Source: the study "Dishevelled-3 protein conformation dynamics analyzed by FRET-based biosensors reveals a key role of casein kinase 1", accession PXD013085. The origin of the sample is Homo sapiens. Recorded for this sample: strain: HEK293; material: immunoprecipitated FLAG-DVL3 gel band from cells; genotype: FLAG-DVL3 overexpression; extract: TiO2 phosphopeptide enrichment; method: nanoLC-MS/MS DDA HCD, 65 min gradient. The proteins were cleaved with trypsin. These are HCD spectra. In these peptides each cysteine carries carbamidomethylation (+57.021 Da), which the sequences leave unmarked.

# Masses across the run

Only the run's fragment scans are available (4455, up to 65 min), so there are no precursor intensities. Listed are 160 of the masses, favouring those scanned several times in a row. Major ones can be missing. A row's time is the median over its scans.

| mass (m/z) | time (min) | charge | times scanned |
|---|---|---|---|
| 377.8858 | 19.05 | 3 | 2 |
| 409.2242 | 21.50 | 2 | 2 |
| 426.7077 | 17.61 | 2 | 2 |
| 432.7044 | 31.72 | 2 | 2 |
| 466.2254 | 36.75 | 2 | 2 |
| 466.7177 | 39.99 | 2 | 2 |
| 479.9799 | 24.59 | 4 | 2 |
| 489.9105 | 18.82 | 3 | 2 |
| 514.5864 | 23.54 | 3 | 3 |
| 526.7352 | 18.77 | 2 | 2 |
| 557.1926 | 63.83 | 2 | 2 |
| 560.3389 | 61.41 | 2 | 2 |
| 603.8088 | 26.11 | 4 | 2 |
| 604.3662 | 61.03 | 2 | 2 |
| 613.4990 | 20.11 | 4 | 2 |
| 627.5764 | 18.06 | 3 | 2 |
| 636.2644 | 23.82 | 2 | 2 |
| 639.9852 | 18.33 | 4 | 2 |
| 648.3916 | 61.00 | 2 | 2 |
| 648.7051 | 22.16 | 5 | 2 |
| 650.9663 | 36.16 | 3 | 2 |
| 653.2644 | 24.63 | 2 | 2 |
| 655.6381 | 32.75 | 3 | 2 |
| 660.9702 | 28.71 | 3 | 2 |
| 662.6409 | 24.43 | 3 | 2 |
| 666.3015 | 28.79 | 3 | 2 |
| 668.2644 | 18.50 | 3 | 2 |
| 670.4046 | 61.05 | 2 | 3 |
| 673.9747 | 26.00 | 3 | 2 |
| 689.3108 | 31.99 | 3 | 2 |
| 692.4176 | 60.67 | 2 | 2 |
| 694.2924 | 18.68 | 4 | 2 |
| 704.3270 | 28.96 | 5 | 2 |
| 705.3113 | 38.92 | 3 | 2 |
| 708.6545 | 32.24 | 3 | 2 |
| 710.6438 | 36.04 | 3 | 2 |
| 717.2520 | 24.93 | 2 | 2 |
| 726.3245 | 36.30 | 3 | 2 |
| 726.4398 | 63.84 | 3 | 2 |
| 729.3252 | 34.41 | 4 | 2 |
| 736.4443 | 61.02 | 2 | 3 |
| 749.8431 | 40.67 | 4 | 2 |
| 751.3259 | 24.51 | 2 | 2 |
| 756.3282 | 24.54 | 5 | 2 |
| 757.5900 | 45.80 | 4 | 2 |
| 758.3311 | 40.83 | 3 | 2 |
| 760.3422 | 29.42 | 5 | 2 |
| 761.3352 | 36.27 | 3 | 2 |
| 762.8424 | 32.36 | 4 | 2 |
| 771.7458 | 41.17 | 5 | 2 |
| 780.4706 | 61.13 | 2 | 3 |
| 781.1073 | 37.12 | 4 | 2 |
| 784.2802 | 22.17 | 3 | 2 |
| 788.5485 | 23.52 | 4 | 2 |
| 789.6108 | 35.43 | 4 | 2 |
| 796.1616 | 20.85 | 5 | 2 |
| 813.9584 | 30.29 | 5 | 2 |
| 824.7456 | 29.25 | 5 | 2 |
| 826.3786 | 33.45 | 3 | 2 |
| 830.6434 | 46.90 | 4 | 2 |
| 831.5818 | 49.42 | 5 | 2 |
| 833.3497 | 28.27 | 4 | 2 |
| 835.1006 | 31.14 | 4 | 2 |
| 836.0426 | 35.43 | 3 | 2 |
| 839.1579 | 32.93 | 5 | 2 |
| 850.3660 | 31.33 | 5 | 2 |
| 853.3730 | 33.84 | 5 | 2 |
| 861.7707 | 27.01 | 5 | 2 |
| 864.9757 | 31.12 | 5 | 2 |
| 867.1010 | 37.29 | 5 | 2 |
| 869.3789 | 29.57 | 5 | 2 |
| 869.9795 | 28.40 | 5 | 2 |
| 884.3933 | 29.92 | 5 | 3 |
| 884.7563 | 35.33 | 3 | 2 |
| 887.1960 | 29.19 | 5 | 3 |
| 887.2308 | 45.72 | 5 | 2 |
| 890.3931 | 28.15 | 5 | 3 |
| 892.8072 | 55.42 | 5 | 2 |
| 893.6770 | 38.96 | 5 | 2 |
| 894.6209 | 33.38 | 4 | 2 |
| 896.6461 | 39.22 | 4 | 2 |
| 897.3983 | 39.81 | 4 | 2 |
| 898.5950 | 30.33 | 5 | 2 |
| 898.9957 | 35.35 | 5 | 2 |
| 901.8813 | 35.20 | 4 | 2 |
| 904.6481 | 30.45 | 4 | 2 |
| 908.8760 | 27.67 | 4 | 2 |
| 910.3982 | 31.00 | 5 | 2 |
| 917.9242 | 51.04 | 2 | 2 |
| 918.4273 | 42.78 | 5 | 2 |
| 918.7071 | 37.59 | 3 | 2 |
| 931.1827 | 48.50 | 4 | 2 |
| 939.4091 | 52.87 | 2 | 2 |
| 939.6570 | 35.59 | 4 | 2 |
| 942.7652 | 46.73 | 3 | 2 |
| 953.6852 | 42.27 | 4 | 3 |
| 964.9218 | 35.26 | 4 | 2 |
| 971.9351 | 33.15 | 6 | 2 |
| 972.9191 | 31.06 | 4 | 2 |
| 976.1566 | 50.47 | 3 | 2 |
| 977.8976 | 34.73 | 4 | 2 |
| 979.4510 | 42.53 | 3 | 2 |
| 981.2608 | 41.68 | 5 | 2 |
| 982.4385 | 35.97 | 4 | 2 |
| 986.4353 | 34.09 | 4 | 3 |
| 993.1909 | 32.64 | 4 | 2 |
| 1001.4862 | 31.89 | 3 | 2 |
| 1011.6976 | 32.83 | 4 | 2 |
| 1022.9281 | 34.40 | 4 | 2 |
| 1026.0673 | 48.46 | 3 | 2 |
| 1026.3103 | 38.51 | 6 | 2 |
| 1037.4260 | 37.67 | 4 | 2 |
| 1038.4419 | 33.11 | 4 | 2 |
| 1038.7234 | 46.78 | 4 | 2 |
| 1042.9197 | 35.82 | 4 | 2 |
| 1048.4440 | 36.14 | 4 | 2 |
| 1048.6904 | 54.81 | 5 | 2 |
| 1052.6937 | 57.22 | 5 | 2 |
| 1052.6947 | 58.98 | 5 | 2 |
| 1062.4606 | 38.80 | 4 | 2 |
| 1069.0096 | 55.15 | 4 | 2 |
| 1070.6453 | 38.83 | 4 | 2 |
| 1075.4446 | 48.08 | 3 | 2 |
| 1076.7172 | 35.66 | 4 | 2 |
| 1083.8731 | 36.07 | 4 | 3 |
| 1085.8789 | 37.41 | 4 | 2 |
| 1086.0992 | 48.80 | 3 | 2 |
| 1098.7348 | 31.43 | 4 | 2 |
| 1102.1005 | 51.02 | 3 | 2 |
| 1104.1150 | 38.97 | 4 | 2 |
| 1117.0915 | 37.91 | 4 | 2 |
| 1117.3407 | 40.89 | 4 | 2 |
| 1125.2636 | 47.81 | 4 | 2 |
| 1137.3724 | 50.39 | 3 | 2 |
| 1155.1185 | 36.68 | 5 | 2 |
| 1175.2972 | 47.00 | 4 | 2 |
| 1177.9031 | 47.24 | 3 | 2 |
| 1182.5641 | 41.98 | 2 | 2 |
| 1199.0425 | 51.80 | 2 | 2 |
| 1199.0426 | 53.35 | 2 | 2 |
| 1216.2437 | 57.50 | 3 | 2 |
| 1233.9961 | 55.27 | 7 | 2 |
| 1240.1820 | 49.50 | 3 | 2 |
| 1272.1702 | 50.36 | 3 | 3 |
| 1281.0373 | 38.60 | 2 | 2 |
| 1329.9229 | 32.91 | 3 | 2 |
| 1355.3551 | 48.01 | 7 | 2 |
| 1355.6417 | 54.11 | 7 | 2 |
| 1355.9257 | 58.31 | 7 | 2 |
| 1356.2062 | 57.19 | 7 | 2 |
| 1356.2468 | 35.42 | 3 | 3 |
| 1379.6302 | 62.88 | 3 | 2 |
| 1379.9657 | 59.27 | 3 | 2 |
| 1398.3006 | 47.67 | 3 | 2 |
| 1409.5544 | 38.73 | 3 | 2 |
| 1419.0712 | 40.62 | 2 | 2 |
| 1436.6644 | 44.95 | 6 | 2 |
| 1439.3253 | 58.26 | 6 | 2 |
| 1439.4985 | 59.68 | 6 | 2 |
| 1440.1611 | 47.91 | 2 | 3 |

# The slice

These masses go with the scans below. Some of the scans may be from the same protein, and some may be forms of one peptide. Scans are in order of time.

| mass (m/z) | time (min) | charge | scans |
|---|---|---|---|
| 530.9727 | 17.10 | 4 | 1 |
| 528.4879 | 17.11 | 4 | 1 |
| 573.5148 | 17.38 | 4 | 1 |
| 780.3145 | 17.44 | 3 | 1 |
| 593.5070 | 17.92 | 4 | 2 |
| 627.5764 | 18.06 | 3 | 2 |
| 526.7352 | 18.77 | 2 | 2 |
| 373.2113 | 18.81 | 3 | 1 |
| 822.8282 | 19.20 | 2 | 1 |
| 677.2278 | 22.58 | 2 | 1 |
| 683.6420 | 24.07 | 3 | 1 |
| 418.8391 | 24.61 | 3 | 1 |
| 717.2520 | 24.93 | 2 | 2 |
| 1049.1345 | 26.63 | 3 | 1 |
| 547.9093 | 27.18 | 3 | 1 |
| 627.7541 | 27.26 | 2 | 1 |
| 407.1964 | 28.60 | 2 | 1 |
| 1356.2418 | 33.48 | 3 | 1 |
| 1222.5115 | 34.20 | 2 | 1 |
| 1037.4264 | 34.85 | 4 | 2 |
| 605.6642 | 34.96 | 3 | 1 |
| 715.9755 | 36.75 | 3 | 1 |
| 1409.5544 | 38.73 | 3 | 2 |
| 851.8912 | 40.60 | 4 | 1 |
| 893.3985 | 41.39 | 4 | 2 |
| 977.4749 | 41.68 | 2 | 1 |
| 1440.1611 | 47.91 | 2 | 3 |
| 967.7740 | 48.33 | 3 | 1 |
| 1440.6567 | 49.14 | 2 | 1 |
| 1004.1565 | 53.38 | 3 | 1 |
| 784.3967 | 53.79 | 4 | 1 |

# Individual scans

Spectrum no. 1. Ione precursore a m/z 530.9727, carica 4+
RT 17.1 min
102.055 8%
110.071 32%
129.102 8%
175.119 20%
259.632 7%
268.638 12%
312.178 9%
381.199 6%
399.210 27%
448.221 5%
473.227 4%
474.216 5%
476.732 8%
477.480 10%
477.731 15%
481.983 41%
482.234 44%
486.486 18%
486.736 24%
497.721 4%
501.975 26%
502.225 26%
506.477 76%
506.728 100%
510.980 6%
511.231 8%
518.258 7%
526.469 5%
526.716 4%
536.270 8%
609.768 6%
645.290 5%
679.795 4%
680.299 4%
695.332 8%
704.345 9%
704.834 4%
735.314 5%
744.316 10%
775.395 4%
Best match: ERAPS(+79.97)ERSGPAAS(+79.97)EHSHR (confidence 0.55); else ERAPSERS(+79.97)GPAAS(+79.97)EHSHR (confidence 0.45)
Localization is not certain.
From: Segment polarity protein dishevelled homolog DVL-3 (DVL3, Q92997)
Labelled peaks (first sequence):
a1	102.055
immonium H	110.071
y1	175.119
y4-H2O^2+	259.632
y4^2+	268.638
y2	312.178
y3-H2O	381.199
y3	399.210
b8-H3PO4^2+	448.221
b9-H3PO4^2+	476.732
precursor-H3PO4^4+	506.477
precursor-H3PO4^4+ M+1	506.728
y4-H2O	518.258
precursor-H2O^4+	526.469
precursor-NH3^4+	526.716
y4	536.270
b11^2+	609.768
b12^2+	645.290
b13-H3PO4^2+	679.795
b13-H3PO4^2+ M+1	680.299
b14-H3PO4^2+	744.316

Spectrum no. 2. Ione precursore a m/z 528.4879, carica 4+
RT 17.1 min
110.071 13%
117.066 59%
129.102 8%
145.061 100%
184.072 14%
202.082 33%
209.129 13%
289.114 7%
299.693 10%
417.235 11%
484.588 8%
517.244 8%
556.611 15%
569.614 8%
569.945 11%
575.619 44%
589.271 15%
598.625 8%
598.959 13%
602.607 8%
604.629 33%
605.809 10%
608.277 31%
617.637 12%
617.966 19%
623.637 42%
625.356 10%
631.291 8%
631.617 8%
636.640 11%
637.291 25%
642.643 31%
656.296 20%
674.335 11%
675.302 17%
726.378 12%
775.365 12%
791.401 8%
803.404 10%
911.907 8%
Best match: SGGSGSESDHTTRSS(+79.97)LRGPR (confidence 0.30); else SGGSGSESDHT(+79.97)TRSSLRGPR (confidence 0.20); else SGGSGSESDHTTRS(+79.97)SLRGPR (confidence 0.20); else SGGSGSESDHTT(+79.97)RSSLRGPR (confidence 0.15)
Localization is not certain.
From: Segment polarity protein dishevelled homolog DVL-3 (DVL3, Q92997)
Labelled peaks (first sequence):
immonium H	110.071
a2	117.066
b2	145.061
b3-H2O	184.072
b3	202.082
b4	289.114
y5^2+	299.693
y13^3+	517.244
y15^3+	589.271
y10^2+	605.809
y16^3+	608.277
y17^3+	637.291
y18^3+	656.296
y11^2+	674.335
y19^3+	675.302
y13-H3PO4^2+	726.378
y13^2+	775.365
y16^2+	911.907

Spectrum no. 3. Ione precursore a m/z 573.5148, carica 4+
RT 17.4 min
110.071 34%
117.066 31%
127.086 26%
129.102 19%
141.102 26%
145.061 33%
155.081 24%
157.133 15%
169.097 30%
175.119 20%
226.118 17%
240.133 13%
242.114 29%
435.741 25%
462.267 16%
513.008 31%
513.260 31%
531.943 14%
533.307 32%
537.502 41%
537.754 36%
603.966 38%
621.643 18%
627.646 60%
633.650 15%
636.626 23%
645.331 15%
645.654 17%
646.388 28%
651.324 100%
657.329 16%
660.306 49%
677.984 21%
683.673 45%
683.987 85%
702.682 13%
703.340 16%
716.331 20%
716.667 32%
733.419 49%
Best match: SGPAAS(+79.97)EHSHRSHHSLASSLR (confidence 0.45); else SGPAASEHS(+79.97)HRSHHSLASSLR (confidence 0.30); else SGPAASEHSHRS(+79.97)HHSLASSLR (confidence 0.20)
Localization is not certain.
From: Segment polarity protein dishevelled homolog DVL-3 (DVL3, Q92997)
Labelled peaks (first sequence):
immonium H	110.071
a2	117.066
b2	145.061
y1	175.119
int GPA	226.118
int PAA	240.133
b3	242.114
y8^2+	435.741
y4	462.267
y5	533.307
y19^4+	537.502
y19^4+ M+1	537.754
y16^3+	636.626
y6	646.388
y17^3+	660.306
y18^3+	683.987
y19^3+	716.331
y19^3+ M+1	716.667
y7	733.419

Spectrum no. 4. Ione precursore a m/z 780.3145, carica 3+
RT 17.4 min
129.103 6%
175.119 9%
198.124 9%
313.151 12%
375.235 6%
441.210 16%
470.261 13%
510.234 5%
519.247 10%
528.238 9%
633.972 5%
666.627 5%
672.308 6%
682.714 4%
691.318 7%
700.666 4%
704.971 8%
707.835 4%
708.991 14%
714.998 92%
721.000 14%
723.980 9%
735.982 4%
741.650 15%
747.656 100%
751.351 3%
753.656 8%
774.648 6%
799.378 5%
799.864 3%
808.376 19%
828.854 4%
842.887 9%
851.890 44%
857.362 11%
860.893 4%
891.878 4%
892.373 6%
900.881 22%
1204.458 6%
Best match: AGDS(+79.97)KSGGSGSESDHTTRS(+79.97)SLR (confidence 0.40); else AGDS(+79.97)KSGGSGSESDHTT(+79.97)RSSLR (confidence 0.20); else AGDS(+79.97)KSGGSGSESDHT(+79.97)TRSSLR (confidence 0.20); else AGDS(+79.97)KSGGSGSESDHTTRSS(+79.97)LR (confidence 0.10)
Localization is not certain.
From: Segment polarity protein dishevelled homolog DVL-3 (DVL3, Q92997)
Labelled peaks (first sequence):
y1	175.119
y3	375.235
b5-H3PO4	441.210
y8-H3PO4^2+	470.261
y8^2+	519.247
b6-H3PO4	528.238
y13-H3PO4^2+	707.835
precursor-H3PO4^3+	747.656
y14-H3PO4^2+	751.351
precursor-NH3^3+	774.648
y6	799.378
y16-H3PO4^2+	808.376
y15^2+	828.854
y17-H3PO4^2+	851.890
y16^2+	857.362
y17-H2O^2+	891.878
y17-NH3^2+	892.373
y17^2+	900.881

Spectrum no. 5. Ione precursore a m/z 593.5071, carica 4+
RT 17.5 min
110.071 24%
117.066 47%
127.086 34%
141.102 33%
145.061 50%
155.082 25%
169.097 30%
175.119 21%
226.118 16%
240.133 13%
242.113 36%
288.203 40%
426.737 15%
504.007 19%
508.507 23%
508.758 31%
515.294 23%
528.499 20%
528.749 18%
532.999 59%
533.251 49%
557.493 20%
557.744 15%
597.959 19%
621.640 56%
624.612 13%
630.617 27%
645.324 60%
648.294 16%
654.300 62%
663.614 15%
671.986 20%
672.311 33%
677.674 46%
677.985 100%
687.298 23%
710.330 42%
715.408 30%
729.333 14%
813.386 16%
Best match: SGPAAS(+79.97)EHSHRSHHSLASS(+79.97)LR (confidence 0.25); else SGPAASEHS(+79.97)HRSHHSLASS(+79.97)LR (confidence 0.20); else SGPAASEHSHRS(+79.97)HHSLASS(+79.97)LR (confidence 0.15); else SGPAAS(+79.97)EHSHRSHHSLAS(+79.97)SLR (confidence 0.10)
Localization is not certain.
From: Segment polarity protein dishevelled homolog DVL-3 (DVL3, Q92997), if the peptide is right
Labelled peaks (first sequence):
immonium H	110.071
a2	117.066
b2	145.061
y1	175.119
int GPA	226.118
int PAA	240.133
b3	242.113
y2	288.203
y8-H3PO4^2+	426.737
y5-H3PO4	515.294
y19^4+	557.493
y19^4+ M+1	557.744
y7-H3PO4	715.408
y7	813.386

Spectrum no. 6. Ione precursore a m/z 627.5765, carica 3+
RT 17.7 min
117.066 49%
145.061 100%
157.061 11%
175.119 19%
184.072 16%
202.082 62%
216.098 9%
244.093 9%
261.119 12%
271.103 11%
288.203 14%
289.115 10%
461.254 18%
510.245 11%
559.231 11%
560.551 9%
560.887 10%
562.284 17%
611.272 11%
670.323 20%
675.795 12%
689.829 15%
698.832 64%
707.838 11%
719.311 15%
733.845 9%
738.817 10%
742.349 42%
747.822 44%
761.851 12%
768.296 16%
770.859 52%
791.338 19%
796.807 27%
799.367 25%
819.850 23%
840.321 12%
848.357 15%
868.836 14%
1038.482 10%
Best match: SGGSGSESDHTTRS(+79.97)S(+79.97)LR (confidence 0.25); else SGGSGSESDHTT(+79.97)RSS(+79.97)LR (confidence 0.20); else SGGSGSESDHT(+79.97)TRSS(+79.97)LR (confidence 0.20); else SGGSGSESDHTT(+79.97)RS(+79.97)SLR (confidence 0.10)
Localization is not certain.
From: Segment polarity protein dishevelled homolog DVL-3 (DVL3, Q92997), if the peptide is right
Labelled peaks (first sequence):
a2	117.066
b2	145.061
y1	175.119
b3-H2O	184.072
b3	202.082
a4	261.119
b4-H2O	271.103
y2	288.203
b4	289.115
y8-H3PO4^2+	510.245
y8^2+	559.231
y14^3+	560.551
y14^3+ M+1	560.887
y10-H3PO4^2+	611.272
y11-H3PO4^2+	675.795
y12-H3PO4^2+	719.311
y13-H3PO4^2+	747.822
y12^2+	768.296
y14-H3PO4^2+	791.338
y13^2+	796.807
y15-H3PO4^2+	819.850
y14^2+	840.321
y16-H3PO4^2+	848.357
y15^2+	868.836

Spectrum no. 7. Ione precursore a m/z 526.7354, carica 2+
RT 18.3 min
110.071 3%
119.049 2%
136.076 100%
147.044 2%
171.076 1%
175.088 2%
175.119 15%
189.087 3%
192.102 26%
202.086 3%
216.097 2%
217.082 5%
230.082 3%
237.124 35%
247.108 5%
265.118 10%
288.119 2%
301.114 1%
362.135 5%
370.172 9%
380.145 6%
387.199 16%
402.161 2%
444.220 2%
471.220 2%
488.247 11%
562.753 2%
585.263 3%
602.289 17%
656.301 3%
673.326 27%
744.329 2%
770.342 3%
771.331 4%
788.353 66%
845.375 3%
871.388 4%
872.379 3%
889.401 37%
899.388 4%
Best match: YTN(+0.98)ANTPDR (confidence 0.99)
From: Chymotrypsinogen A (P00766, Bos taurus), a common contaminant
Labelled peaks:
immonium Y	136.076
y1	175.119
int TN(+0.98)-CO	189.087
int NT	216.097
int TN(+0.98)	217.082
a2	237.124
b2-H2O	247.108
b2	265.118
int TN(+0.98)A	288.119
int N(+0.98)AN	301.114
b3-H2O	362.135
y3-NH3	370.172
b3	380.145
y3	387.199
int TN(+0.98)AN	402.161
y4-NH3	471.220
y4	488.247
y5-NH3	585.263
y5	602.289
y6-NH3	656.301
y6	673.326
y7-H2O	770.342
y7-NH3	771.331
y7	788.353
y8-H2O	871.388
y8-NH3	872.379
y8	889.401

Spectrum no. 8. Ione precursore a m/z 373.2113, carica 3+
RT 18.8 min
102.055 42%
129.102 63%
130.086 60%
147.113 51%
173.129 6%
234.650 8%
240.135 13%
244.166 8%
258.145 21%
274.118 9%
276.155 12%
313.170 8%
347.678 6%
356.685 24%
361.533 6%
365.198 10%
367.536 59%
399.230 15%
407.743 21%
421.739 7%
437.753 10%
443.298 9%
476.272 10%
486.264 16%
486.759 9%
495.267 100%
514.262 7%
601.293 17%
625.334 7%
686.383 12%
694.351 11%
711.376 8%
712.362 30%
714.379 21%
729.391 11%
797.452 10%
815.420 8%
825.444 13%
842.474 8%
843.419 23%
Best match: KDRIESLEK (confidence 0.99)
From: Cell division cycle 5-like protein (CDC5L, Q99459)
Labelled peaks:
immonium E	102.055
y1-H2O	129.102
y1-NH3	130.086
y1	147.113
y2-H2O	258.145
y2	276.155
b5-NH3^2+	313.170
b6-NH3^2+	356.685
b6^2+	365.198
precursor-NH3^3+	367.536
b7^2+	421.739
y7^2+	437.753
y4	476.272
b8^2+	486.264
y8-NH3^2+	486.759
y8^2+	495.267
int DRIE	514.262
b5-NH3	625.334
b6-H2O	711.376
b6-NH3	712.362
b6	729.391
b7-NH3	825.444
b7	842.474

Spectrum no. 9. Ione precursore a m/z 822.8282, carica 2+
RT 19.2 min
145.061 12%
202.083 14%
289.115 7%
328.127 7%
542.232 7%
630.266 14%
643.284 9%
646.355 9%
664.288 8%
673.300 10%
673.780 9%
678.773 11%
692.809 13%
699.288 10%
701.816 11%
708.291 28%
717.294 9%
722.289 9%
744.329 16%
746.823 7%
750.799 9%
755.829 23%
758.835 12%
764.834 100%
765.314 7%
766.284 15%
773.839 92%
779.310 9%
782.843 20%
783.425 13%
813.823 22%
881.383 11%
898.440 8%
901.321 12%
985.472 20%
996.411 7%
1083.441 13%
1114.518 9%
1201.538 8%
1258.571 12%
Best match: SGGSGSESDHTTRSS(+79.97)L (confidence 0.85); else SGGSGSESDHTTRS(+79.97)SL (confidence 0.15)
Localization is not certain.
From: Segment polarity protein dishevelled homolog DVL-3 (DVL3, Q92997)
Labelled peaks (first sequence):
b2	145.061
b3	202.083
b4	289.115
b5-H2O	328.127
y4	542.232
b13^2+	630.266
y5	643.284
y6-H3PO4	646.355
y13-H3PO4^2+	673.300
b14^2+	673.780
y12^2+	678.773
y14-H3PO4^2+	701.816
b15-H3PO4^2+	708.291
y13^2+	722.289
y6	744.329
y14^2+	750.799
precursor-H3PO4^2+	773.839
y15^2+	779.310
precursor-H2O^2+	813.823
y7	881.383
y8-H3PO4	898.440
b10	901.321
y9-H3PO4	985.472
y8	996.411
y9	1083.441
y10-H3PO4	1114.518
y11-H3PO4	1201.538
y12-H3PO4	1258.571

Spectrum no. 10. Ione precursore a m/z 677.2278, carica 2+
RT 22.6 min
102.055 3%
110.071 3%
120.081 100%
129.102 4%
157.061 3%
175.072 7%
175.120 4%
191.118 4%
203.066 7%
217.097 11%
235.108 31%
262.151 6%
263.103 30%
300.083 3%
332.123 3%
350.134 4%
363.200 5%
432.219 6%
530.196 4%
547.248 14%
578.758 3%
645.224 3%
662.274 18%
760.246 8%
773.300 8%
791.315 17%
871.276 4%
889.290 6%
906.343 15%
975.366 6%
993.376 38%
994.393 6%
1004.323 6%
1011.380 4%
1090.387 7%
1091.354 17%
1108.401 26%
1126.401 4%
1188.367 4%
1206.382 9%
Best match: FDSDEDDS(+79.97)TSR (confidence 0.90); else FDSDEDDST(+79.97)SR (confidence 0.05)
Localization is not certain.
From: Segment polarity protein dishevelled homolog DVL-3 (DVL3, Q92997)
Labelled peaks (first sequence):
immonium E	102.055
immonium F	120.081
int DS-CO	175.072
y1	175.120
int DS	203.066
a2	235.108
y2	262.151
b2	263.103
b3-H2O	332.123
b3	350.134
y3	363.200
y4-H3PO4	432.219
y4	530.196
y5-H3PO4	547.248
y5	645.224
y6-H3PO4	662.274
y6	760.246
y7-H3PO4	791.315
y7-H2O	871.276
y7	889.290
y8-H3PO4	906.343
y9-H3PO4	993.376
y8	1004.323
y9	1091.354
y10-H3PO4	1108.401
y10-H2O	1188.367
y10	1206.382

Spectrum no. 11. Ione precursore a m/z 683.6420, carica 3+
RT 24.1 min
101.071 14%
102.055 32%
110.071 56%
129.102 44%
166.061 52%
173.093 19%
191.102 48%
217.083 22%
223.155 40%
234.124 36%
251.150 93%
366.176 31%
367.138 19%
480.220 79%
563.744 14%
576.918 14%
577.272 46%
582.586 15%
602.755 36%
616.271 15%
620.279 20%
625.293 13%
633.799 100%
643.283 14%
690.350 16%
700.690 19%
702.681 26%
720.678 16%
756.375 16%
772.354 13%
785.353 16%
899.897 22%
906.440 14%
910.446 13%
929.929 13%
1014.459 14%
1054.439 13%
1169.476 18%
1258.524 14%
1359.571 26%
Best match: LHDNPLTDENKEHEADTA (confidence 0.99)
From: N-alpha-acetyltransferase 15, NatA auxiliary subunit (NAA15, Q9BXJ9)
Labelled peaks:
immonium E	102.055
immonium H	110.071
y2-H2O	173.093
y2	191.102
int TD	217.083
a2	223.155
b2	251.150
b3	366.176
int HDN	367.138
b4	480.220
y10-NH3^2+	563.744
b5	577.272
b6	690.350
b13^2+	772.354
y14^2+	785.353
y16^2+	899.897
b8	906.440
b16^2+	929.929
y9	1014.459
y11	1258.524
y12	1359.571

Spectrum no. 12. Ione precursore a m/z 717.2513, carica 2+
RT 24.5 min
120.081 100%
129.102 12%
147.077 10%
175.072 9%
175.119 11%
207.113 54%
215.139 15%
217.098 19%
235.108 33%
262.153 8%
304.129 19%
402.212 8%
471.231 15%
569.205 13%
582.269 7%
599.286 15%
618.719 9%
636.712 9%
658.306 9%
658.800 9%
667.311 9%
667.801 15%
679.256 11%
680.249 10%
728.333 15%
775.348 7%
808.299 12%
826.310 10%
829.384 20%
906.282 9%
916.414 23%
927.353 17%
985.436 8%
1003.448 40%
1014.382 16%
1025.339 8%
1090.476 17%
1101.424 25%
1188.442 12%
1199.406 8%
Best match: FSSSTEQS(+79.97)S(+79.97)ASR (confidence 0.90); else FSSSTEQS(+79.97)SAS(+79.97)R (confidence 0.10)
Localization is not certain.
From: Segment polarity protein dishevelled homolog DVL-3 (DVL3, Q92997) (or a close relative)
Labelled peaks (first sequence):
immonium F	120.081
int SS-CO	147.077
int SS	175.072
y1	175.119
a2	207.113
b2-H2O	217.098
b2	235.108
y2	262.153
b3-H2O	304.129
y4-H3PO4	402.212
y5-H3PO4	569.205
y7-H3PO4	826.310
y7-H2O	906.282
y8-H3PO4	927.353
y9-H3PO4	1014.382
y8	1025.339
y10-H3PO4	1101.424
y11-H3PO4	1188.442
y10	1199.406

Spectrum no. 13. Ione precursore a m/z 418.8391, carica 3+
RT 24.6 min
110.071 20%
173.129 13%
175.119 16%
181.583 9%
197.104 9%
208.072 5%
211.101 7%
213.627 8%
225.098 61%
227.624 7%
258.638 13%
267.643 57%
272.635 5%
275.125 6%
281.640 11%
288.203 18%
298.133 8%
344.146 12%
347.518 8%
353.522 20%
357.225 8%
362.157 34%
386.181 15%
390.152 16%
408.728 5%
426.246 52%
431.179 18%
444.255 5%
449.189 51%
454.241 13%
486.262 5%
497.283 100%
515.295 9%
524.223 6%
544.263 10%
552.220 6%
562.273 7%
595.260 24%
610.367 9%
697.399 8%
Best match: SHHSLAS(+79.97)S(+79.97)LR (confidence 0.98)
From: Segment polarity protein dishevelled homolog DVL-3 (DVL3, Q92997)
Labelled peaks:
immonium H	110.071
y1	175.119
b3^2+	181.583
a2	197.104
b2	225.098
b5-H2O^2+	272.635
int HH	275.125
b5^2+	281.640
y2	288.203
y5-H3PO4^2+	298.133
b3-H2O	344.146
y3-H3PO4	357.225
b3	362.157
precursor-H3PO4^3+	386.181
b4-H2O	431.179
b4	449.189
y4-H3PO4	524.223
b5-H2O	544.263
b5	562.273
y5-H3PO4	595.260

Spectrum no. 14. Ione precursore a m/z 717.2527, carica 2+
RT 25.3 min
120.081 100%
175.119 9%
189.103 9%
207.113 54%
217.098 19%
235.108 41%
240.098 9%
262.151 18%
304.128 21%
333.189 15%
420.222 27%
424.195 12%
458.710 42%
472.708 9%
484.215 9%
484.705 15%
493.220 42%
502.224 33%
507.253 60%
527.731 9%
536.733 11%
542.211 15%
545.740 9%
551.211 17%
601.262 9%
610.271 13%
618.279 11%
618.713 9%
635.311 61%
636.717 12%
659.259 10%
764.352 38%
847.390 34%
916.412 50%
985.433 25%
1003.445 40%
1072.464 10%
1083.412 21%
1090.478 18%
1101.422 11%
The same precursor as scan 12. A modification may sit on another residue here, which would move the fragments between the two sites. The peaks in common include that scan's b2, y1 and y2.
Best match: FSS(+79.97)ST(+79.97)EQSSASR (confidence 0.55); else FSSS(+79.97)T(+79.97)EQSSASR (confidence 0.30); else FSS(+79.97)S(+79.97)TEQSSASR (confidence 0.10)
Localization is not certain.
From: Segment polarity protein dishevelled homolog DVL-3 (DVL3, Q92997) (or a close relative)
Labelled peaks (first sequence):
immonium F	120.081
y1	175.119
a2	207.113
b2-H2O	217.098
b2	235.108
y2	262.151
b3-H3PO4	304.128
y3	333.189
y4	420.222
y8-H3PO4^2+	424.195
y5	507.253
y10-H3PO4^2+	551.211
y6-NH3	618.279
y6	635.311
y7	764.352
y8-H3PO4	847.390
y10-H3PO4	1101.422

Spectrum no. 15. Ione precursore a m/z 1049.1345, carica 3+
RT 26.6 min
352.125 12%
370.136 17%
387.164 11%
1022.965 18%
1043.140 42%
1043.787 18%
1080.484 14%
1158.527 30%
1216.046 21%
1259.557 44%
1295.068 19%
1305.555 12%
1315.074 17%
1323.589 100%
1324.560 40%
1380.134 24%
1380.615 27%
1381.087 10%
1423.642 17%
Best match: QGNSLGASDGVDNTVRPGDQGSSSQPNSEER (confidence 0.90)
From: Holliday junction recognition protein (HJURP, Q8NCD3)
Labelled peaks:
b4-NH3	370.136
b4	387.164
y19^2+	1022.965
precursor-H2O^3+	1043.140
y20^2+	1080.484
y22^2+	1158.527
y23^2+	1216.046
y24^2+	1259.557
y25^2+	1295.068
y12	1305.555
y26-NH3^2+	1315.074
y26^2+	1323.589
y27^2+	1380.134
y28^2+	1423.642

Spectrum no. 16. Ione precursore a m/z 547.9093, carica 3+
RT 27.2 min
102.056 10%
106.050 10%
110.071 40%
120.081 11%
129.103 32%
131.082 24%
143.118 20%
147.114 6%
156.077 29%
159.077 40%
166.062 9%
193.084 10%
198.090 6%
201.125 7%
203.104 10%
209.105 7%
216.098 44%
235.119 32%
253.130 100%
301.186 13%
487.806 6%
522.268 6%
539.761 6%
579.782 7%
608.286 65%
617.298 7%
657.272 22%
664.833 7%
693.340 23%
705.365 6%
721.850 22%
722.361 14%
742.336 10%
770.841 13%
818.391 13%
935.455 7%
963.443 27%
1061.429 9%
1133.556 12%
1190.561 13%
Best match: TGGIGDS(+79.97)RPPSFHPH (confidence 0.90); else TGGIGDSRPPS(+79.97)FHPH (confidence 0.10)
Localization is not certain.
From: Segment polarity protein dishevelled homolog DVL-3 (DVL3, Q92997)
Labelled peaks (first sequence):
immonium H	110.071
immonium F	120.081
a2	131.082
y1	156.077
b2	159.077
b3-H2O	198.090
b3	216.098
y2-H2O	235.119
y2	253.130
y9-H3PO4^2+	522.268
y10-H3PO4^2+	579.782
y11-H3PO4^2+	608.286
y11^2+	657.272
y12-H3PO4^2+	664.833
y13-H3PO4^2+	693.340
y14-H3PO4^2+	721.850
y13^2+	742.336
y14^2+	770.841
y7	818.391

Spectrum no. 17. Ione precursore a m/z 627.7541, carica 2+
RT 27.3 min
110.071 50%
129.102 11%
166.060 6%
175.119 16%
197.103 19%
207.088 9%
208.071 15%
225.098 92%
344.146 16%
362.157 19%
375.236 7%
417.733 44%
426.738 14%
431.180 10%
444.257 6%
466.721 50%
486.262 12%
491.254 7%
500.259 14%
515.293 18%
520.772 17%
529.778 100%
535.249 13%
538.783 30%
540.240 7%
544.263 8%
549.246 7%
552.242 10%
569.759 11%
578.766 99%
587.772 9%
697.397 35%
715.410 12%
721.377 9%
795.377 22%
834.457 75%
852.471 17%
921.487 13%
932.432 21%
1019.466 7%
The same neutral mass as scan 13, in a different charge state, but 3 min later. A modification may sit on another residue here, which would move the fragments between the two sites. The peaks in common include that scan's b2, b3 and y1.
Best match: SHHS(+79.97)LAS(+79.97)SLR (confidence 0.95); else SHHS(+79.97)LASS(+79.97)LR (confidence 0.05)
Localization is not certain.
From: Segment polarity protein dishevelled homolog DVL-3 (DVL3, Q92997)
Labelled peaks (first sequence):
immonium H	110.071
y1	175.119
a2	197.103
b2-H2O	207.088
b2	225.098
b3-H2O	344.146
b3	362.157
y3	375.236
b4-H3PO4	431.180
y4-H3PO4	444.257
y8-H3PO4^2+	466.721
y5-H3PO4	515.293
y9-H3PO4^2+	535.249
b5-H3PO4	544.263
precursor-H3PO4^2+	578.766
y7-H3PO4	795.377
y8-H3PO4	932.432

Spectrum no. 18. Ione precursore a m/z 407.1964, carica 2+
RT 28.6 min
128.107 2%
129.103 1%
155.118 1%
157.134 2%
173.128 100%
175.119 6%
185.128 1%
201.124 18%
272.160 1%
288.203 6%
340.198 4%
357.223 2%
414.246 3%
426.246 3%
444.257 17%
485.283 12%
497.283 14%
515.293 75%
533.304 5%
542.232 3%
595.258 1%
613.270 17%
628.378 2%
Best match: SLASS(+79.97)LR (confidence 0.80); else SLAS(+79.97)SLR (confidence 0.15)
Localization is not certain.
From: Segment polarity protein dishevelled homolog DVL-3 (DVL3, Q92997) (or a close relative)
Labelled peaks (first sequence):
int LA-CO	157.134
a2	173.128
y1	175.119
int LA	185.128
b2	201.124
b3	272.160
y2	288.203
y3-H3PO4	357.223
y4-H3PO4	444.257
y5-H3PO4	515.293
y4	542.232
y5-H2O	595.258
y5	613.270
y6-H3PO4	628.378

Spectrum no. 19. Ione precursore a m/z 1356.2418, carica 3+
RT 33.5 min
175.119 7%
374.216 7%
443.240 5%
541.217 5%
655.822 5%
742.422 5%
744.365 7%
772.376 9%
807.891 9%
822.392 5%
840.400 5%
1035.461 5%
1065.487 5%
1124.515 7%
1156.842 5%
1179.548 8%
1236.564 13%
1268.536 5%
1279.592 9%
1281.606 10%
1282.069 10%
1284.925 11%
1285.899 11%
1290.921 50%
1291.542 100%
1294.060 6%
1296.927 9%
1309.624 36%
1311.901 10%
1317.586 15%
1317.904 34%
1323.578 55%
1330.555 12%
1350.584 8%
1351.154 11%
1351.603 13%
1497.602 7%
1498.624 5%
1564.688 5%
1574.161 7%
Best match: TGGIGDSRPPSFHPHAGGGSQENLDNDT(+79.97)ETDSLVS(+79.97)AQR (confidence 0.40); else TGGIGDSRPPSFHPHAGGGSQENLDNDTET(+79.97)DSLVS(+79.97)AQR (confidence 0.35)
Localization is not certain.
From: Segment polarity protein dishevelled homolog DVL-3 (DVL3, Q92997), if the peptide is right
Labelled peaks (first sequence):
y1	175.119
y3	374.216
y4-H3PO4	443.240
y4	541.217
y7-H3PO4	742.422
b8	744.365
b15^2+	772.376
b16^2+	807.891
y7-H2O	822.392
y7	840.400
b22^2+	1065.487
b25^2+	1236.564
y11-H3PO4	1268.536
b13	1309.624
precursor-H3PO4^3+	1323.578
y25-H3PO4^2+	1330.555
precursor-NH3^3+	1350.584
y13-H3PO4	1497.602
y29-H3PO4^2+	1564.688

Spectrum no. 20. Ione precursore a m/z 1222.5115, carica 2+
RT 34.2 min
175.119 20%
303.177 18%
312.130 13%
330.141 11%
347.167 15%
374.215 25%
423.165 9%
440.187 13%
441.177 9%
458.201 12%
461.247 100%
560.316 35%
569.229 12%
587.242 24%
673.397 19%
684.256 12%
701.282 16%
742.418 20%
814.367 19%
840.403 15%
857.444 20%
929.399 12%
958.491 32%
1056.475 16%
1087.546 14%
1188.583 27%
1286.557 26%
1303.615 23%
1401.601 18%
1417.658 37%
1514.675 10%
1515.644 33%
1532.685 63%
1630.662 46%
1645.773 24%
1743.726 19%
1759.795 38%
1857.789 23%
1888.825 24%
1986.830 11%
Best match: AGGGSQENLDNDTETDS(+79.97)LVSAQR (confidence 0.99)
From: Segment polarity protein dishevelled homolog DVL-3 (DVL3, Q92997)
Labelled peaks:
y1	175.119
y2	303.177
b5-H2O	312.130
b5	330.141
y3	374.215
b6-H2O	440.187
b6-NH3	441.177
b6	458.201
y4	461.247
y5	560.316
b7-H2O	569.229
b7	587.242
y6	673.397
b8-NH3	684.256
b8	701.282
y7-H3PO4	742.418
b9	814.367
y7	840.403
y8-H3PO4	857.444
b10	929.399
y9-H3PO4	958.491
y9	1056.475
y10-H3PO4	1087.546
y11-H3PO4	1188.583
y11	1286.557
y12-H3PO4	1303.615
y12	1401.601
y13-H3PO4	1417.658
y13	1515.644
y14-H3PO4	1532.685
y14	1630.662
y15-H3PO4	1645.773
y15	1743.726
y16-H3PO4	1759.795
y16	1857.789
y17	1986.830

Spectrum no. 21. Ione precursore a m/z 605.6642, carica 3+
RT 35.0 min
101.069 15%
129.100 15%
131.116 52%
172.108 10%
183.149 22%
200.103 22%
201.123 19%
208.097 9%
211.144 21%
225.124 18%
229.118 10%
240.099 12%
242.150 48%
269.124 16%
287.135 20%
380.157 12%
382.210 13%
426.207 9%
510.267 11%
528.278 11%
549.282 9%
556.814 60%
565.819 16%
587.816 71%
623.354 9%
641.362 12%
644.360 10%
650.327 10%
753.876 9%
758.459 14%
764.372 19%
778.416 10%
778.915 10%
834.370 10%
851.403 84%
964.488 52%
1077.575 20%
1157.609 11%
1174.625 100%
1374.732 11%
Best match: LQQASLPLLSNTNCKK (confidence 0.99)
From: Chymotrypsinogen A (P00766, Bos taurus), a common contaminant
Labelled peaks:
int QA-CO	172.108
int LP-CO	183.149
int QA	200.103
int SL	201.123
int LP	211.144
b2-NH3	225.124
b2	242.150
int QAS-H2O	269.124
int QAS	287.135
y7^2+	426.207
b5-H2O	510.267
b5	528.278
y4	549.282
y10^2+	587.816
b6-H2O	623.354
b6	641.362
y11^2+	644.360
y5	650.327
y6	764.372
y14-H2O^2+	778.416
y14-NH3^2+	778.915
y7-NH3	834.370
y7	851.403
y8	964.488
y9	1077.575
y10-NH3	1157.609
y10	1174.625
y12	1374.732

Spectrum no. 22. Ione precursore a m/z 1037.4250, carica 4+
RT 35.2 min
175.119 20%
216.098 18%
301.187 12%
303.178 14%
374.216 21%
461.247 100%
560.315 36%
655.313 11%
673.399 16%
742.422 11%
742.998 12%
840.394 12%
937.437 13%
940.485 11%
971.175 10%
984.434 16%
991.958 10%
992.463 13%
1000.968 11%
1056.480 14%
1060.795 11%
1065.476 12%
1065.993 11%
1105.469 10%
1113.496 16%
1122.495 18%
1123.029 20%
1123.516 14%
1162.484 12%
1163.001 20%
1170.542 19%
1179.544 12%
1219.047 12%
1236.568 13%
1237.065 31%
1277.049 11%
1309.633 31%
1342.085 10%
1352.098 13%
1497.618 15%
Best match: TGGIGDSRPPSFHPHAGGGS(+79.97)QENLDNDTET(+79.97)DS(+79.97)LVSAQR (confidence 0.45); else TGGIGDSRPPSFHPHAGGGS(+79.97)QENLDNDT(+79.97)ETDS(+79.97)LVSAQR (confidence 0.30)
Localization is not certain.
From: Segment polarity protein dishevelled homolog DVL-3 (DVL3, Q92997), if the peptide is right
Labelled peaks (first sequence):
y1	175.119
b3	216.098
y2	303.178
y3	374.216
y4	461.247
y5	560.315
b13^2+	655.313
y6	673.399
y7-H3PO4	742.422
y7	840.394
b21-H3PO4^2+	991.958
b21-H3PO4^2+ M+1	992.463
b22-H3PO4^2+	1056.480
b22^2+	1105.469
b23-H3PO4^2+	1113.496
b23^2+	1162.484
b24^2+	1219.047
b13	1309.633
b27-H3PO4^2+	1342.085
y13-H3PO4	1497.618

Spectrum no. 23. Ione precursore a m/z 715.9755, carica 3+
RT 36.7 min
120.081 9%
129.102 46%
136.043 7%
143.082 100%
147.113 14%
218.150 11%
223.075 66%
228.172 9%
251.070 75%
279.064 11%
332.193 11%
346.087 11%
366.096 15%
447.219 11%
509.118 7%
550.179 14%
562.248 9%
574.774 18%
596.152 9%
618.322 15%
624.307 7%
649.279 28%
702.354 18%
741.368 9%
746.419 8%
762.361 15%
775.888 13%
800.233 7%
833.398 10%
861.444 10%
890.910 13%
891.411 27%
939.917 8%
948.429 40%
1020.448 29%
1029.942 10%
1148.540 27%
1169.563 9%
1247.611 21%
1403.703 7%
Best match: SM(+31.99)DDDFGVVKEEISDDNAK (confidence 0.90)
From: Segment polarity protein dishevelled homolog DVL-3 (DVL3, Q92997)
Labelled peaks:
immonium F	120.081
y1-H2O	129.102
y1	147.113
y2	218.150
a2	223.075
int VK	228.172
b2	251.070
int M(+31.99)D	279.064
y3	332.193
int DDD	346.087
b3	366.096
y4	447.219
int M(+31.99)DDD	509.118
y5	562.248
y10^2+	574.774
b5	596.152
y11^2+	624.307
y6	649.279
y13^2+	702.354
y7	762.361
y14^2+	775.888
b7	800.233
y15^2+	833.398
y16^2+	890.910
y8	891.411
y17-NH3^2+	939.917
y17^2+	948.429
y9	1020.448
y18^2+	1029.942
y10	1148.540
y11	1247.611
y13	1403.703

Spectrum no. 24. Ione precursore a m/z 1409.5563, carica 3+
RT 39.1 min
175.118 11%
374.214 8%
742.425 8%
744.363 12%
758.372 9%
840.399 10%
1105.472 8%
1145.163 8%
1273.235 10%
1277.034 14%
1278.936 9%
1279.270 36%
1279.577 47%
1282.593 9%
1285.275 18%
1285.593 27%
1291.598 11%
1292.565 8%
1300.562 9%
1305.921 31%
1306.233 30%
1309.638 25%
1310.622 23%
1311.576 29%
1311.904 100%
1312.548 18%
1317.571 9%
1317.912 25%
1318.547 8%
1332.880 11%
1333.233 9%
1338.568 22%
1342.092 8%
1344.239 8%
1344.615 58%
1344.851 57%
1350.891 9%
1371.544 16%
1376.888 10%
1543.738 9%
Best match: TGGIGDSRPPSFHPHAGGGS(+79.97)QENLDNDT(+79.97)ET(+79.97)DSLVS(+79.97)AQR (confidence 0.30); else TGGIGDSRPPSFHPHAGGGS(+79.97)QENLDNDT(+79.97)ET(+79.97)DS(+79.97)LVSAQR (confidence 0.20)
Localization is not certain.
From: Segment polarity protein dishevelled homolog DVL-3 (DVL3, Q92997), if the peptide is right
Labelled peaks (first sequence):
y1	175.118
y3	374.214
y7-H3PO4	742.425
b8	744.363
y7	840.399
b22^2+	1105.472
b13	1309.638
b27-H3PO4^2+	1342.092
precursor-H3PO4^3+	1376.888
b15	1543.738

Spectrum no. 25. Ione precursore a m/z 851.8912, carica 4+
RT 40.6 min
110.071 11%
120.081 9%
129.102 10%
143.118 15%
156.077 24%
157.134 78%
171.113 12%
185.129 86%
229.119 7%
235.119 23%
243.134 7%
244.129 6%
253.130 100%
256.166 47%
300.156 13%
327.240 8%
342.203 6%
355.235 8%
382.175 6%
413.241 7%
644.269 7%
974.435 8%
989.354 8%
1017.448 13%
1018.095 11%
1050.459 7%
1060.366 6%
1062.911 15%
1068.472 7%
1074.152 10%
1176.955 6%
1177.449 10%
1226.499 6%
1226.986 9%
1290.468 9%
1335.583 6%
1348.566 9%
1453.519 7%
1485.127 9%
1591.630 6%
Best match: ALAVELLDKVNNPDNHAHYTEADDDDFEPH (confidence 0.99)
From: Mitogen-activated protein kinase kinase kinase kinase 5 (MAP4K5, Q9Y4K4)
Labelled peaks:
immonium H	110.071
immonium F	120.081
int AV-CO	143.118
y1	156.077
a2	157.134
int AV	171.113
b2	185.129
int VE	229.119
y2-H2O	235.119
int EL	243.134
int DK	244.129
y2	253.130
b3	256.166
int AVE	300.156
a4	327.240
int VEL	342.203
b4	355.235
y3	382.175
int LAVE	413.241
y5	644.269
y25^3+	974.435
y8	989.354
y26^3+	1017.448
y27^3+	1050.459
y9	1060.366
y18^2+	1062.911
y28^3+	1074.152
y20^2+	1176.955
y20^2+ M+1	1177.449
y21^2+	1226.499
y11	1290.468
y12	1453.519

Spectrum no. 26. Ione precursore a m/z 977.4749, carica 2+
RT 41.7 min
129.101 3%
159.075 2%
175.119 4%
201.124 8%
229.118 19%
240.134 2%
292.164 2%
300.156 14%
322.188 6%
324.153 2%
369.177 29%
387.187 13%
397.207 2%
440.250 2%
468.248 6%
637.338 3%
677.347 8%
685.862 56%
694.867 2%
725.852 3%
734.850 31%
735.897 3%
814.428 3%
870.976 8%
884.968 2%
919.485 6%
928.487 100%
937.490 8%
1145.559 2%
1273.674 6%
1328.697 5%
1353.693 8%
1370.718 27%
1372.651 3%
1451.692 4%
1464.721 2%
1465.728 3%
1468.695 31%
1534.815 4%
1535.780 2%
Best match: DLASVPPELTASRQS(+79.97)FR (confidence 0.45); else DLASVPPELTAS(+79.97)RQSFR (confidence 0.30); else DLASVPPELT(+79.97)ASRQSFR (confidence 0.20)
Localization is not certain.
From: Segment polarity protein dishevelled homolog DVL-3 (DVL3, Q92997)
Labelled peaks (first sequence):
int AS	159.075
y1	175.119
a2	201.124
b2	229.118
b3	300.156
y2	322.188
int PPE	324.153
b4-H2O	369.177
b4	387.187
b5-H2O	468.248
y11-H3PO4^2+	637.338
y12-H3PO4^2+	685.862
y12-H2O^2+	725.852
y12^2+	734.850
y15-H3PO4^2+	814.428
y16-H3PO4^2+	870.976
precursor-H3PO4^2+	928.487
y11-H3PO4	1273.674
y12-H3PO4	1370.718
y12	1468.695

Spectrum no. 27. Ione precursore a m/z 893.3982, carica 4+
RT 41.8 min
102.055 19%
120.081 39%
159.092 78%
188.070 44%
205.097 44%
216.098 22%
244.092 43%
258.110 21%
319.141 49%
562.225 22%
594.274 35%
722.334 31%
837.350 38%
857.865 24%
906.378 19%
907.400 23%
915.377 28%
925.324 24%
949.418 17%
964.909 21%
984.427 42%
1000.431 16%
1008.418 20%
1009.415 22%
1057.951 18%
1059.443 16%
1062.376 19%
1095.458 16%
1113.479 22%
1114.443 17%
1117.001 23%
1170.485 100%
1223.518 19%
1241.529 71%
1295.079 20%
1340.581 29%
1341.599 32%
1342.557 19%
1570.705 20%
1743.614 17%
Best match: none found

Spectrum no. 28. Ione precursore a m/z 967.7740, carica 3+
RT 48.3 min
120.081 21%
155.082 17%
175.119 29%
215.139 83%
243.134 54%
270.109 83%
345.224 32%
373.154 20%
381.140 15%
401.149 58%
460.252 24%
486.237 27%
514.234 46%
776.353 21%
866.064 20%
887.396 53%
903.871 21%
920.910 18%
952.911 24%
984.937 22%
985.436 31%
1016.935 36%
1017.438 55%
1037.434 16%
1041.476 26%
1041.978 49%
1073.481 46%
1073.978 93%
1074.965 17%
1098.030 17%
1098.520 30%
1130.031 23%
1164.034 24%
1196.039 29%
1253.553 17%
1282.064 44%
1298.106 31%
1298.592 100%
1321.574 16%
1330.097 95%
Best match: IEPGDMLLQVNEINFENM(+15.99)SNDDAVR and a sodium ion in place of a proton (+21.982 Da), position not fixed by the fragments (confidence 0.40)
From: Segment polarity protein dishevelled homolog DVL-3 (DVL3, Q92997), if the peptide is right
Labelled peaks:
immonium F	120.081
y1	175.119
a2	215.139
b2	243.134
int PGD	270.109
y3	345.224
int PGDM	401.149
y4	460.252
int PGDML	514.234
y7	776.353
y16-CH4SO^2+	920.910
y16^2+	952.911
y17-CH4SO^2+	984.937
y17-CH4SO^2+ M+1	985.436
y17^2+	1016.935
y17^2+ M+1	1017.438
y9	1037.434
y18-CH4SO^2+	1041.476
y18-CH4SO^2+ M+1	1041.978
y18^2+	1073.481
y18^2+ M+1	1073.978
y19-CH4SO^2+	1098.030
y19^2+	1130.031
y23-NH3^2+	1321.574
y23^2+	1330.097

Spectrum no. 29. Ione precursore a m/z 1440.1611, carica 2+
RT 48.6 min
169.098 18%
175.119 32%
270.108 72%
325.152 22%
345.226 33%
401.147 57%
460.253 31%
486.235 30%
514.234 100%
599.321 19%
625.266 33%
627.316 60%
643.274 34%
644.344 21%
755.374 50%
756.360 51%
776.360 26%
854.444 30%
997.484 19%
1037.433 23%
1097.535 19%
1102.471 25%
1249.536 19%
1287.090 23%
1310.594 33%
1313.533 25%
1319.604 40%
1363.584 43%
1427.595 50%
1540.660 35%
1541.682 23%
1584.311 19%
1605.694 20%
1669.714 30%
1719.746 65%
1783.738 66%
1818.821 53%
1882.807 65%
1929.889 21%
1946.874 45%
Best match: IEPGDMLLQVNEINFENM(+15.99)SNDDAVR (confidence 0.99)
From: Segment polarity protein dishevelled homolog DVL-3 (DVL3, Q92997)
Labelled peaks:
y1	175.119
int PGD	270.108
y3	345.226
int PGDM	401.147
y4	460.253
int PGDML	514.234
b6-H2O	625.266
int PGDMLL	627.316
b6	643.274
b7	756.360
y7	776.360
b9	997.484
y9	1037.433
y10-CH4SO	1102.471
y23-NH3^2+	1310.594
y11	1313.533
y12-CH4SO	1363.584
y12	1427.595
y13	1540.660
y14	1669.714
y15	1783.738
y16-CH4SO	1818.821
y16	1882.807
y17-CH4SO	1946.874

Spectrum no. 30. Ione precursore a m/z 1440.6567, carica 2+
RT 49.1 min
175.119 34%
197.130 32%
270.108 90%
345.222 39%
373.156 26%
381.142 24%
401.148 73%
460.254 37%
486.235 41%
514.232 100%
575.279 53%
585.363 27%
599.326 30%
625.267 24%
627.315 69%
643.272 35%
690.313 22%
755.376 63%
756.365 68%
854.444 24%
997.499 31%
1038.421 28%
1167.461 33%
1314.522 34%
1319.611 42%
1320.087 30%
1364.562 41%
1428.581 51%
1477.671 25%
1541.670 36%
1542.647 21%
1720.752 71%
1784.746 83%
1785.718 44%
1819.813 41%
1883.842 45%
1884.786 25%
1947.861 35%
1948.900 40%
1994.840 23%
Compared with scan 29, this peptide measures about 0.99 Da heavier. Shared peaks include that scan's b6, b7, b9, y1, y3 and y4. Shifted by that mass: that scan's y9 to 1038.421, y11 to 1314.522, y12 to 1428.581, y13 to 1541.670, y15 to 1784.746.
Best match: IEPGDMLLQVNEINFENM(+15.99)SN(+0.98)DDAVR (confidence 0.95)
From: Segment polarity protein dishevelled homolog DVL-3 (DVL3, Q92997)
Labelled peaks:
y1	175.119
int PGD	270.108
y3	345.222
int PGDM	401.148
y4	460.254
int PGDML	514.232
y5	575.279
b6-H2O	625.267
b6	643.272
y6	690.313
b7	756.365
b9	997.499
y9	1038.421
y10	1167.461
y11	1314.522
y23^2+	1319.611
y12	1428.581
y13-CH4SO	1477.671
y13	1541.670
y15-CH4SO	1720.752
y15	1784.746
y16-CH4SO	1819.813
y16	1883.842
y17-NH3	1994.840

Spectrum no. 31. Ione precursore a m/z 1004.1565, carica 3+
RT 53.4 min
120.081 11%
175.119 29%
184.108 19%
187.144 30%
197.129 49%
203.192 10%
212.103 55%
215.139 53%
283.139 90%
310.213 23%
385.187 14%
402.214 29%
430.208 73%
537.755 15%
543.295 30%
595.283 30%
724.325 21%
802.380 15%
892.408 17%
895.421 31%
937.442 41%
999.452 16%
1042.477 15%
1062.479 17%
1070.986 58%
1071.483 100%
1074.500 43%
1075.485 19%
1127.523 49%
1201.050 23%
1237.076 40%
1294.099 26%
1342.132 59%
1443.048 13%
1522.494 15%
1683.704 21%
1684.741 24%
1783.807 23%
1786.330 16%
Best match: ITIPNAFIGSDVVDW(+31.99)LYHNVEGFTDR (confidence 0.35)
From: Segment polarity protein dishevelled homolog DVL-3 (DVL3, Q92997), if the peptide is right
Labelled peaks:
immonium F	120.081
y1	175.119
int PN-CO	184.108
a2	187.144
b2-H2O	197.129
int PN	212.103
b2	215.139
int PNA	283.139
b3-H2O	310.213
int PNAF	430.208
y9^2+	537.755
int PNAFI	543.295
y5	595.283
y6	724.325
y8	937.442
y17^2+	1042.477
y18-NH3^2+	1062.479
y18^2+	1070.986
y18^2+ M+1	1071.483
y9	1074.500
y19^2+	1127.523
y20^2+	1201.050
y23^2+	1342.132

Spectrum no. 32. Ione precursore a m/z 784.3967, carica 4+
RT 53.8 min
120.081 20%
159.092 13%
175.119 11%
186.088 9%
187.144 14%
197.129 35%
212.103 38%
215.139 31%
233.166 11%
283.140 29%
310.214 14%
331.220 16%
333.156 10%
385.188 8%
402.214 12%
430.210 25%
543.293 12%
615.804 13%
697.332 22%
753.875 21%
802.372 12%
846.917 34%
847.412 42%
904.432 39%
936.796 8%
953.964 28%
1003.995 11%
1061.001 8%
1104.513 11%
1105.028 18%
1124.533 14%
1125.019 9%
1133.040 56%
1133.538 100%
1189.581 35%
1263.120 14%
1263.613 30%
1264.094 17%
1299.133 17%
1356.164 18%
Best match: ITIPNAFIGSDVVDWLYHNVEGFTDRR (confidence 0.99)
From: Segment polarity protein dishevelled homolog DVL-3 (DVL3, Q92997)
Labelled peaks:
immonium F	120.081
immonium W	159.092
y1	175.119
int NA	186.088
a2	187.144
b2-H2O	197.129
int PN	212.103
b2	215.139
int PNA	283.140
b3-H2O	310.214
y2	331.220
int NAF	333.156
int PNAF	430.210
int PNAFI	543.293
y10^2+	615.804
y11^2+	697.332
y12^2+	753.875
y13^2+	846.917
y13^2+ M+1	847.412
y14^2+	904.432
y15^2+	953.964
y19-NH3^2+	1124.533
y19^2+	1133.040
y19^2+ M+1	1133.538
y20^2+	1189.581
y21^2+	1263.120
y21^2+ M+1	1263.613

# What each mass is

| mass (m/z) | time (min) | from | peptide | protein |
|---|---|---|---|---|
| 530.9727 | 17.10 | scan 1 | ERAPS(+79.97)ERSGPAAS(+79.97)EHSHR (site uncertain) | DVL3 |
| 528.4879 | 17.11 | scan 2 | SGGSGSESDHTTRSS(+79.97)LRGPR (site uncertain) | DVL3 |
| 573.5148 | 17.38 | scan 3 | SGPAAS(+79.97)EHSHRSHHSLASSLR (site uncertain) | DVL3 |
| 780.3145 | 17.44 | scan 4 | AGDS(+79.97)KSGGSGSESDHTTRS(+79.97)SLR (site uncertain) | DVL3 |
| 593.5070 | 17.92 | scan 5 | SGPAAS(+79.97)EHSHRSHHSLASS(+79.97)LR (only a guess) | DVL3, if the peptide is right |
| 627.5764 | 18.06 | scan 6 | SGGSGSESDHTTRS(+79.97)S(+79.97)LR (only a guess) | DVL3, if the peptide is right |
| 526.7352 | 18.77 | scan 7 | YTN(+0.98)ANTPDR | Chymotrypsinogen A (P00766) of Bos taurus, a contaminant |
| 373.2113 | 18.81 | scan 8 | KDRIESLEK | CDC5L |
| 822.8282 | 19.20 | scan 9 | SGGSGSESDHTTRSS(+79.97)L (site uncertain) | DVL3 |
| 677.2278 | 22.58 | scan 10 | FDSDEDDS(+79.97)TSR (site uncertain) | DVL3 |
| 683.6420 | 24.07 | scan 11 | LHDNPLTDENKEHEADTA | NAA15 |
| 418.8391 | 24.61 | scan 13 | SHHSLAS(+79.97)S(+79.97)LR | DVL3 |
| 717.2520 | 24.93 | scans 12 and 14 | FSSSTEQS(+79.97)S(+79.97)ASR (site uncertain) | DVL3 (or a close relative) |
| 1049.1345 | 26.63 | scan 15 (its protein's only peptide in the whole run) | QGNSLGASDGVDNTVRPGDQGSSSQPNSEER | HJURP (rests on one peptide) |
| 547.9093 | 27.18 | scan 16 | TGGIGDS(+79.97)RPPSFHPH (site uncertain) | DVL3 |
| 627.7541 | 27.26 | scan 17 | SHHS(+79.97)LAS(+79.97)SLR (site uncertain) | DVL3 |
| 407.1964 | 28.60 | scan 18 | SLASS(+79.97)LR (site uncertain) | DVL3 (or a close relative) |
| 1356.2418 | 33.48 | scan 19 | TGGIGDSRPPSFHPHAGGGSQENLDNDT(+79.97)ETDSLVS(+79.97)AQR (only a guess) | DVL3, if the peptide is right |
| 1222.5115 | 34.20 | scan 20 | AGGGSQENLDNDTETDS(+79.97)LVSAQR | DVL3 |
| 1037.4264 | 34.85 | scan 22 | TGGIGDSRPPSFHPHAGGGS(+79.97)QENLDNDTET(+79.97)DS(+79.97)LVSAQR (only a guess) | DVL3, if the peptide is right |
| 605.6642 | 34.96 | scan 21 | LQQASLPLLSNTNCKK | Chymotrypsinogen A (P00766) of Bos taurus, a contaminant |
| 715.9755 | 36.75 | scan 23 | SM(+31.99)DDDFGVVKEEISDDNAK | DVL3 |
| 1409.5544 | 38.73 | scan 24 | TGGIGDSRPPSFHPHAGGGS(+79.97)QENLDNDT(+79.97)ET(+79.97)DSLVS(+79.97)AQR (only a guess) | DVL3, if the peptide is right |
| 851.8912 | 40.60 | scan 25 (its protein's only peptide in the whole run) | ALAVELLDKVNNPDNHAHYTEADDDDFEPH | MAP4K5 (rests on one peptide) |
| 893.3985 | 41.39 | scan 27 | unlabelled | - |
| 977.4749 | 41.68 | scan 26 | DLASVPPELTASRQS(+79.97)FR (site uncertain) | DVL3 |
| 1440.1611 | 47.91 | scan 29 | IEPGDMLLQVNEINFENM(+15.99)SNDDAVR | DVL3 |
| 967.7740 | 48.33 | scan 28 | IEPGDMLLQVNEINFENM(+15.99)SNDDAVR with a sodium ion in place of a proton (+21.982 Da); the site is not settled (only a guess) | DVL3, if the peptide is right |
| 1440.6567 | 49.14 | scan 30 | IEPGDMLLQVNEINFENM(+15.99)SN(+0.98)DDAVR | DVL3 |
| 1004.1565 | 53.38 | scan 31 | ITIPNAFIGSDVVDW(+31.99)LYHNVEGFTDR (only a guess) | DVL3, if the peptide is right |
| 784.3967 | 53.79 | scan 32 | ITIPNAFIGSDVVDWLYHNVEGFTDRR | DVL3 |

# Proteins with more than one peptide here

- Scans 1, 2, 3, 4, 9, 10, 12, 13, 14, 16, 17, 18, 20, 23, 26, 29, 30 and 32: 15 peptides of Segment polarity protein dishevelled homolog DVL-3 (DVL3, Q92997). These scans cover residues 48-66, 106-143, 190-212, 293-317, 436-462, 593-645 and 686-702 of its 716 residues. 2 of the peptides could also come from a close relative. Scans 5, 6, 19, 22, 24, 28 and 31 may belong here too.
- Scans 7 and 21: 2 peptides of Chymotrypsinogen A (P00766, Bos taurus), a common contaminant. These scans cover residues 146-170 of its 245 residues.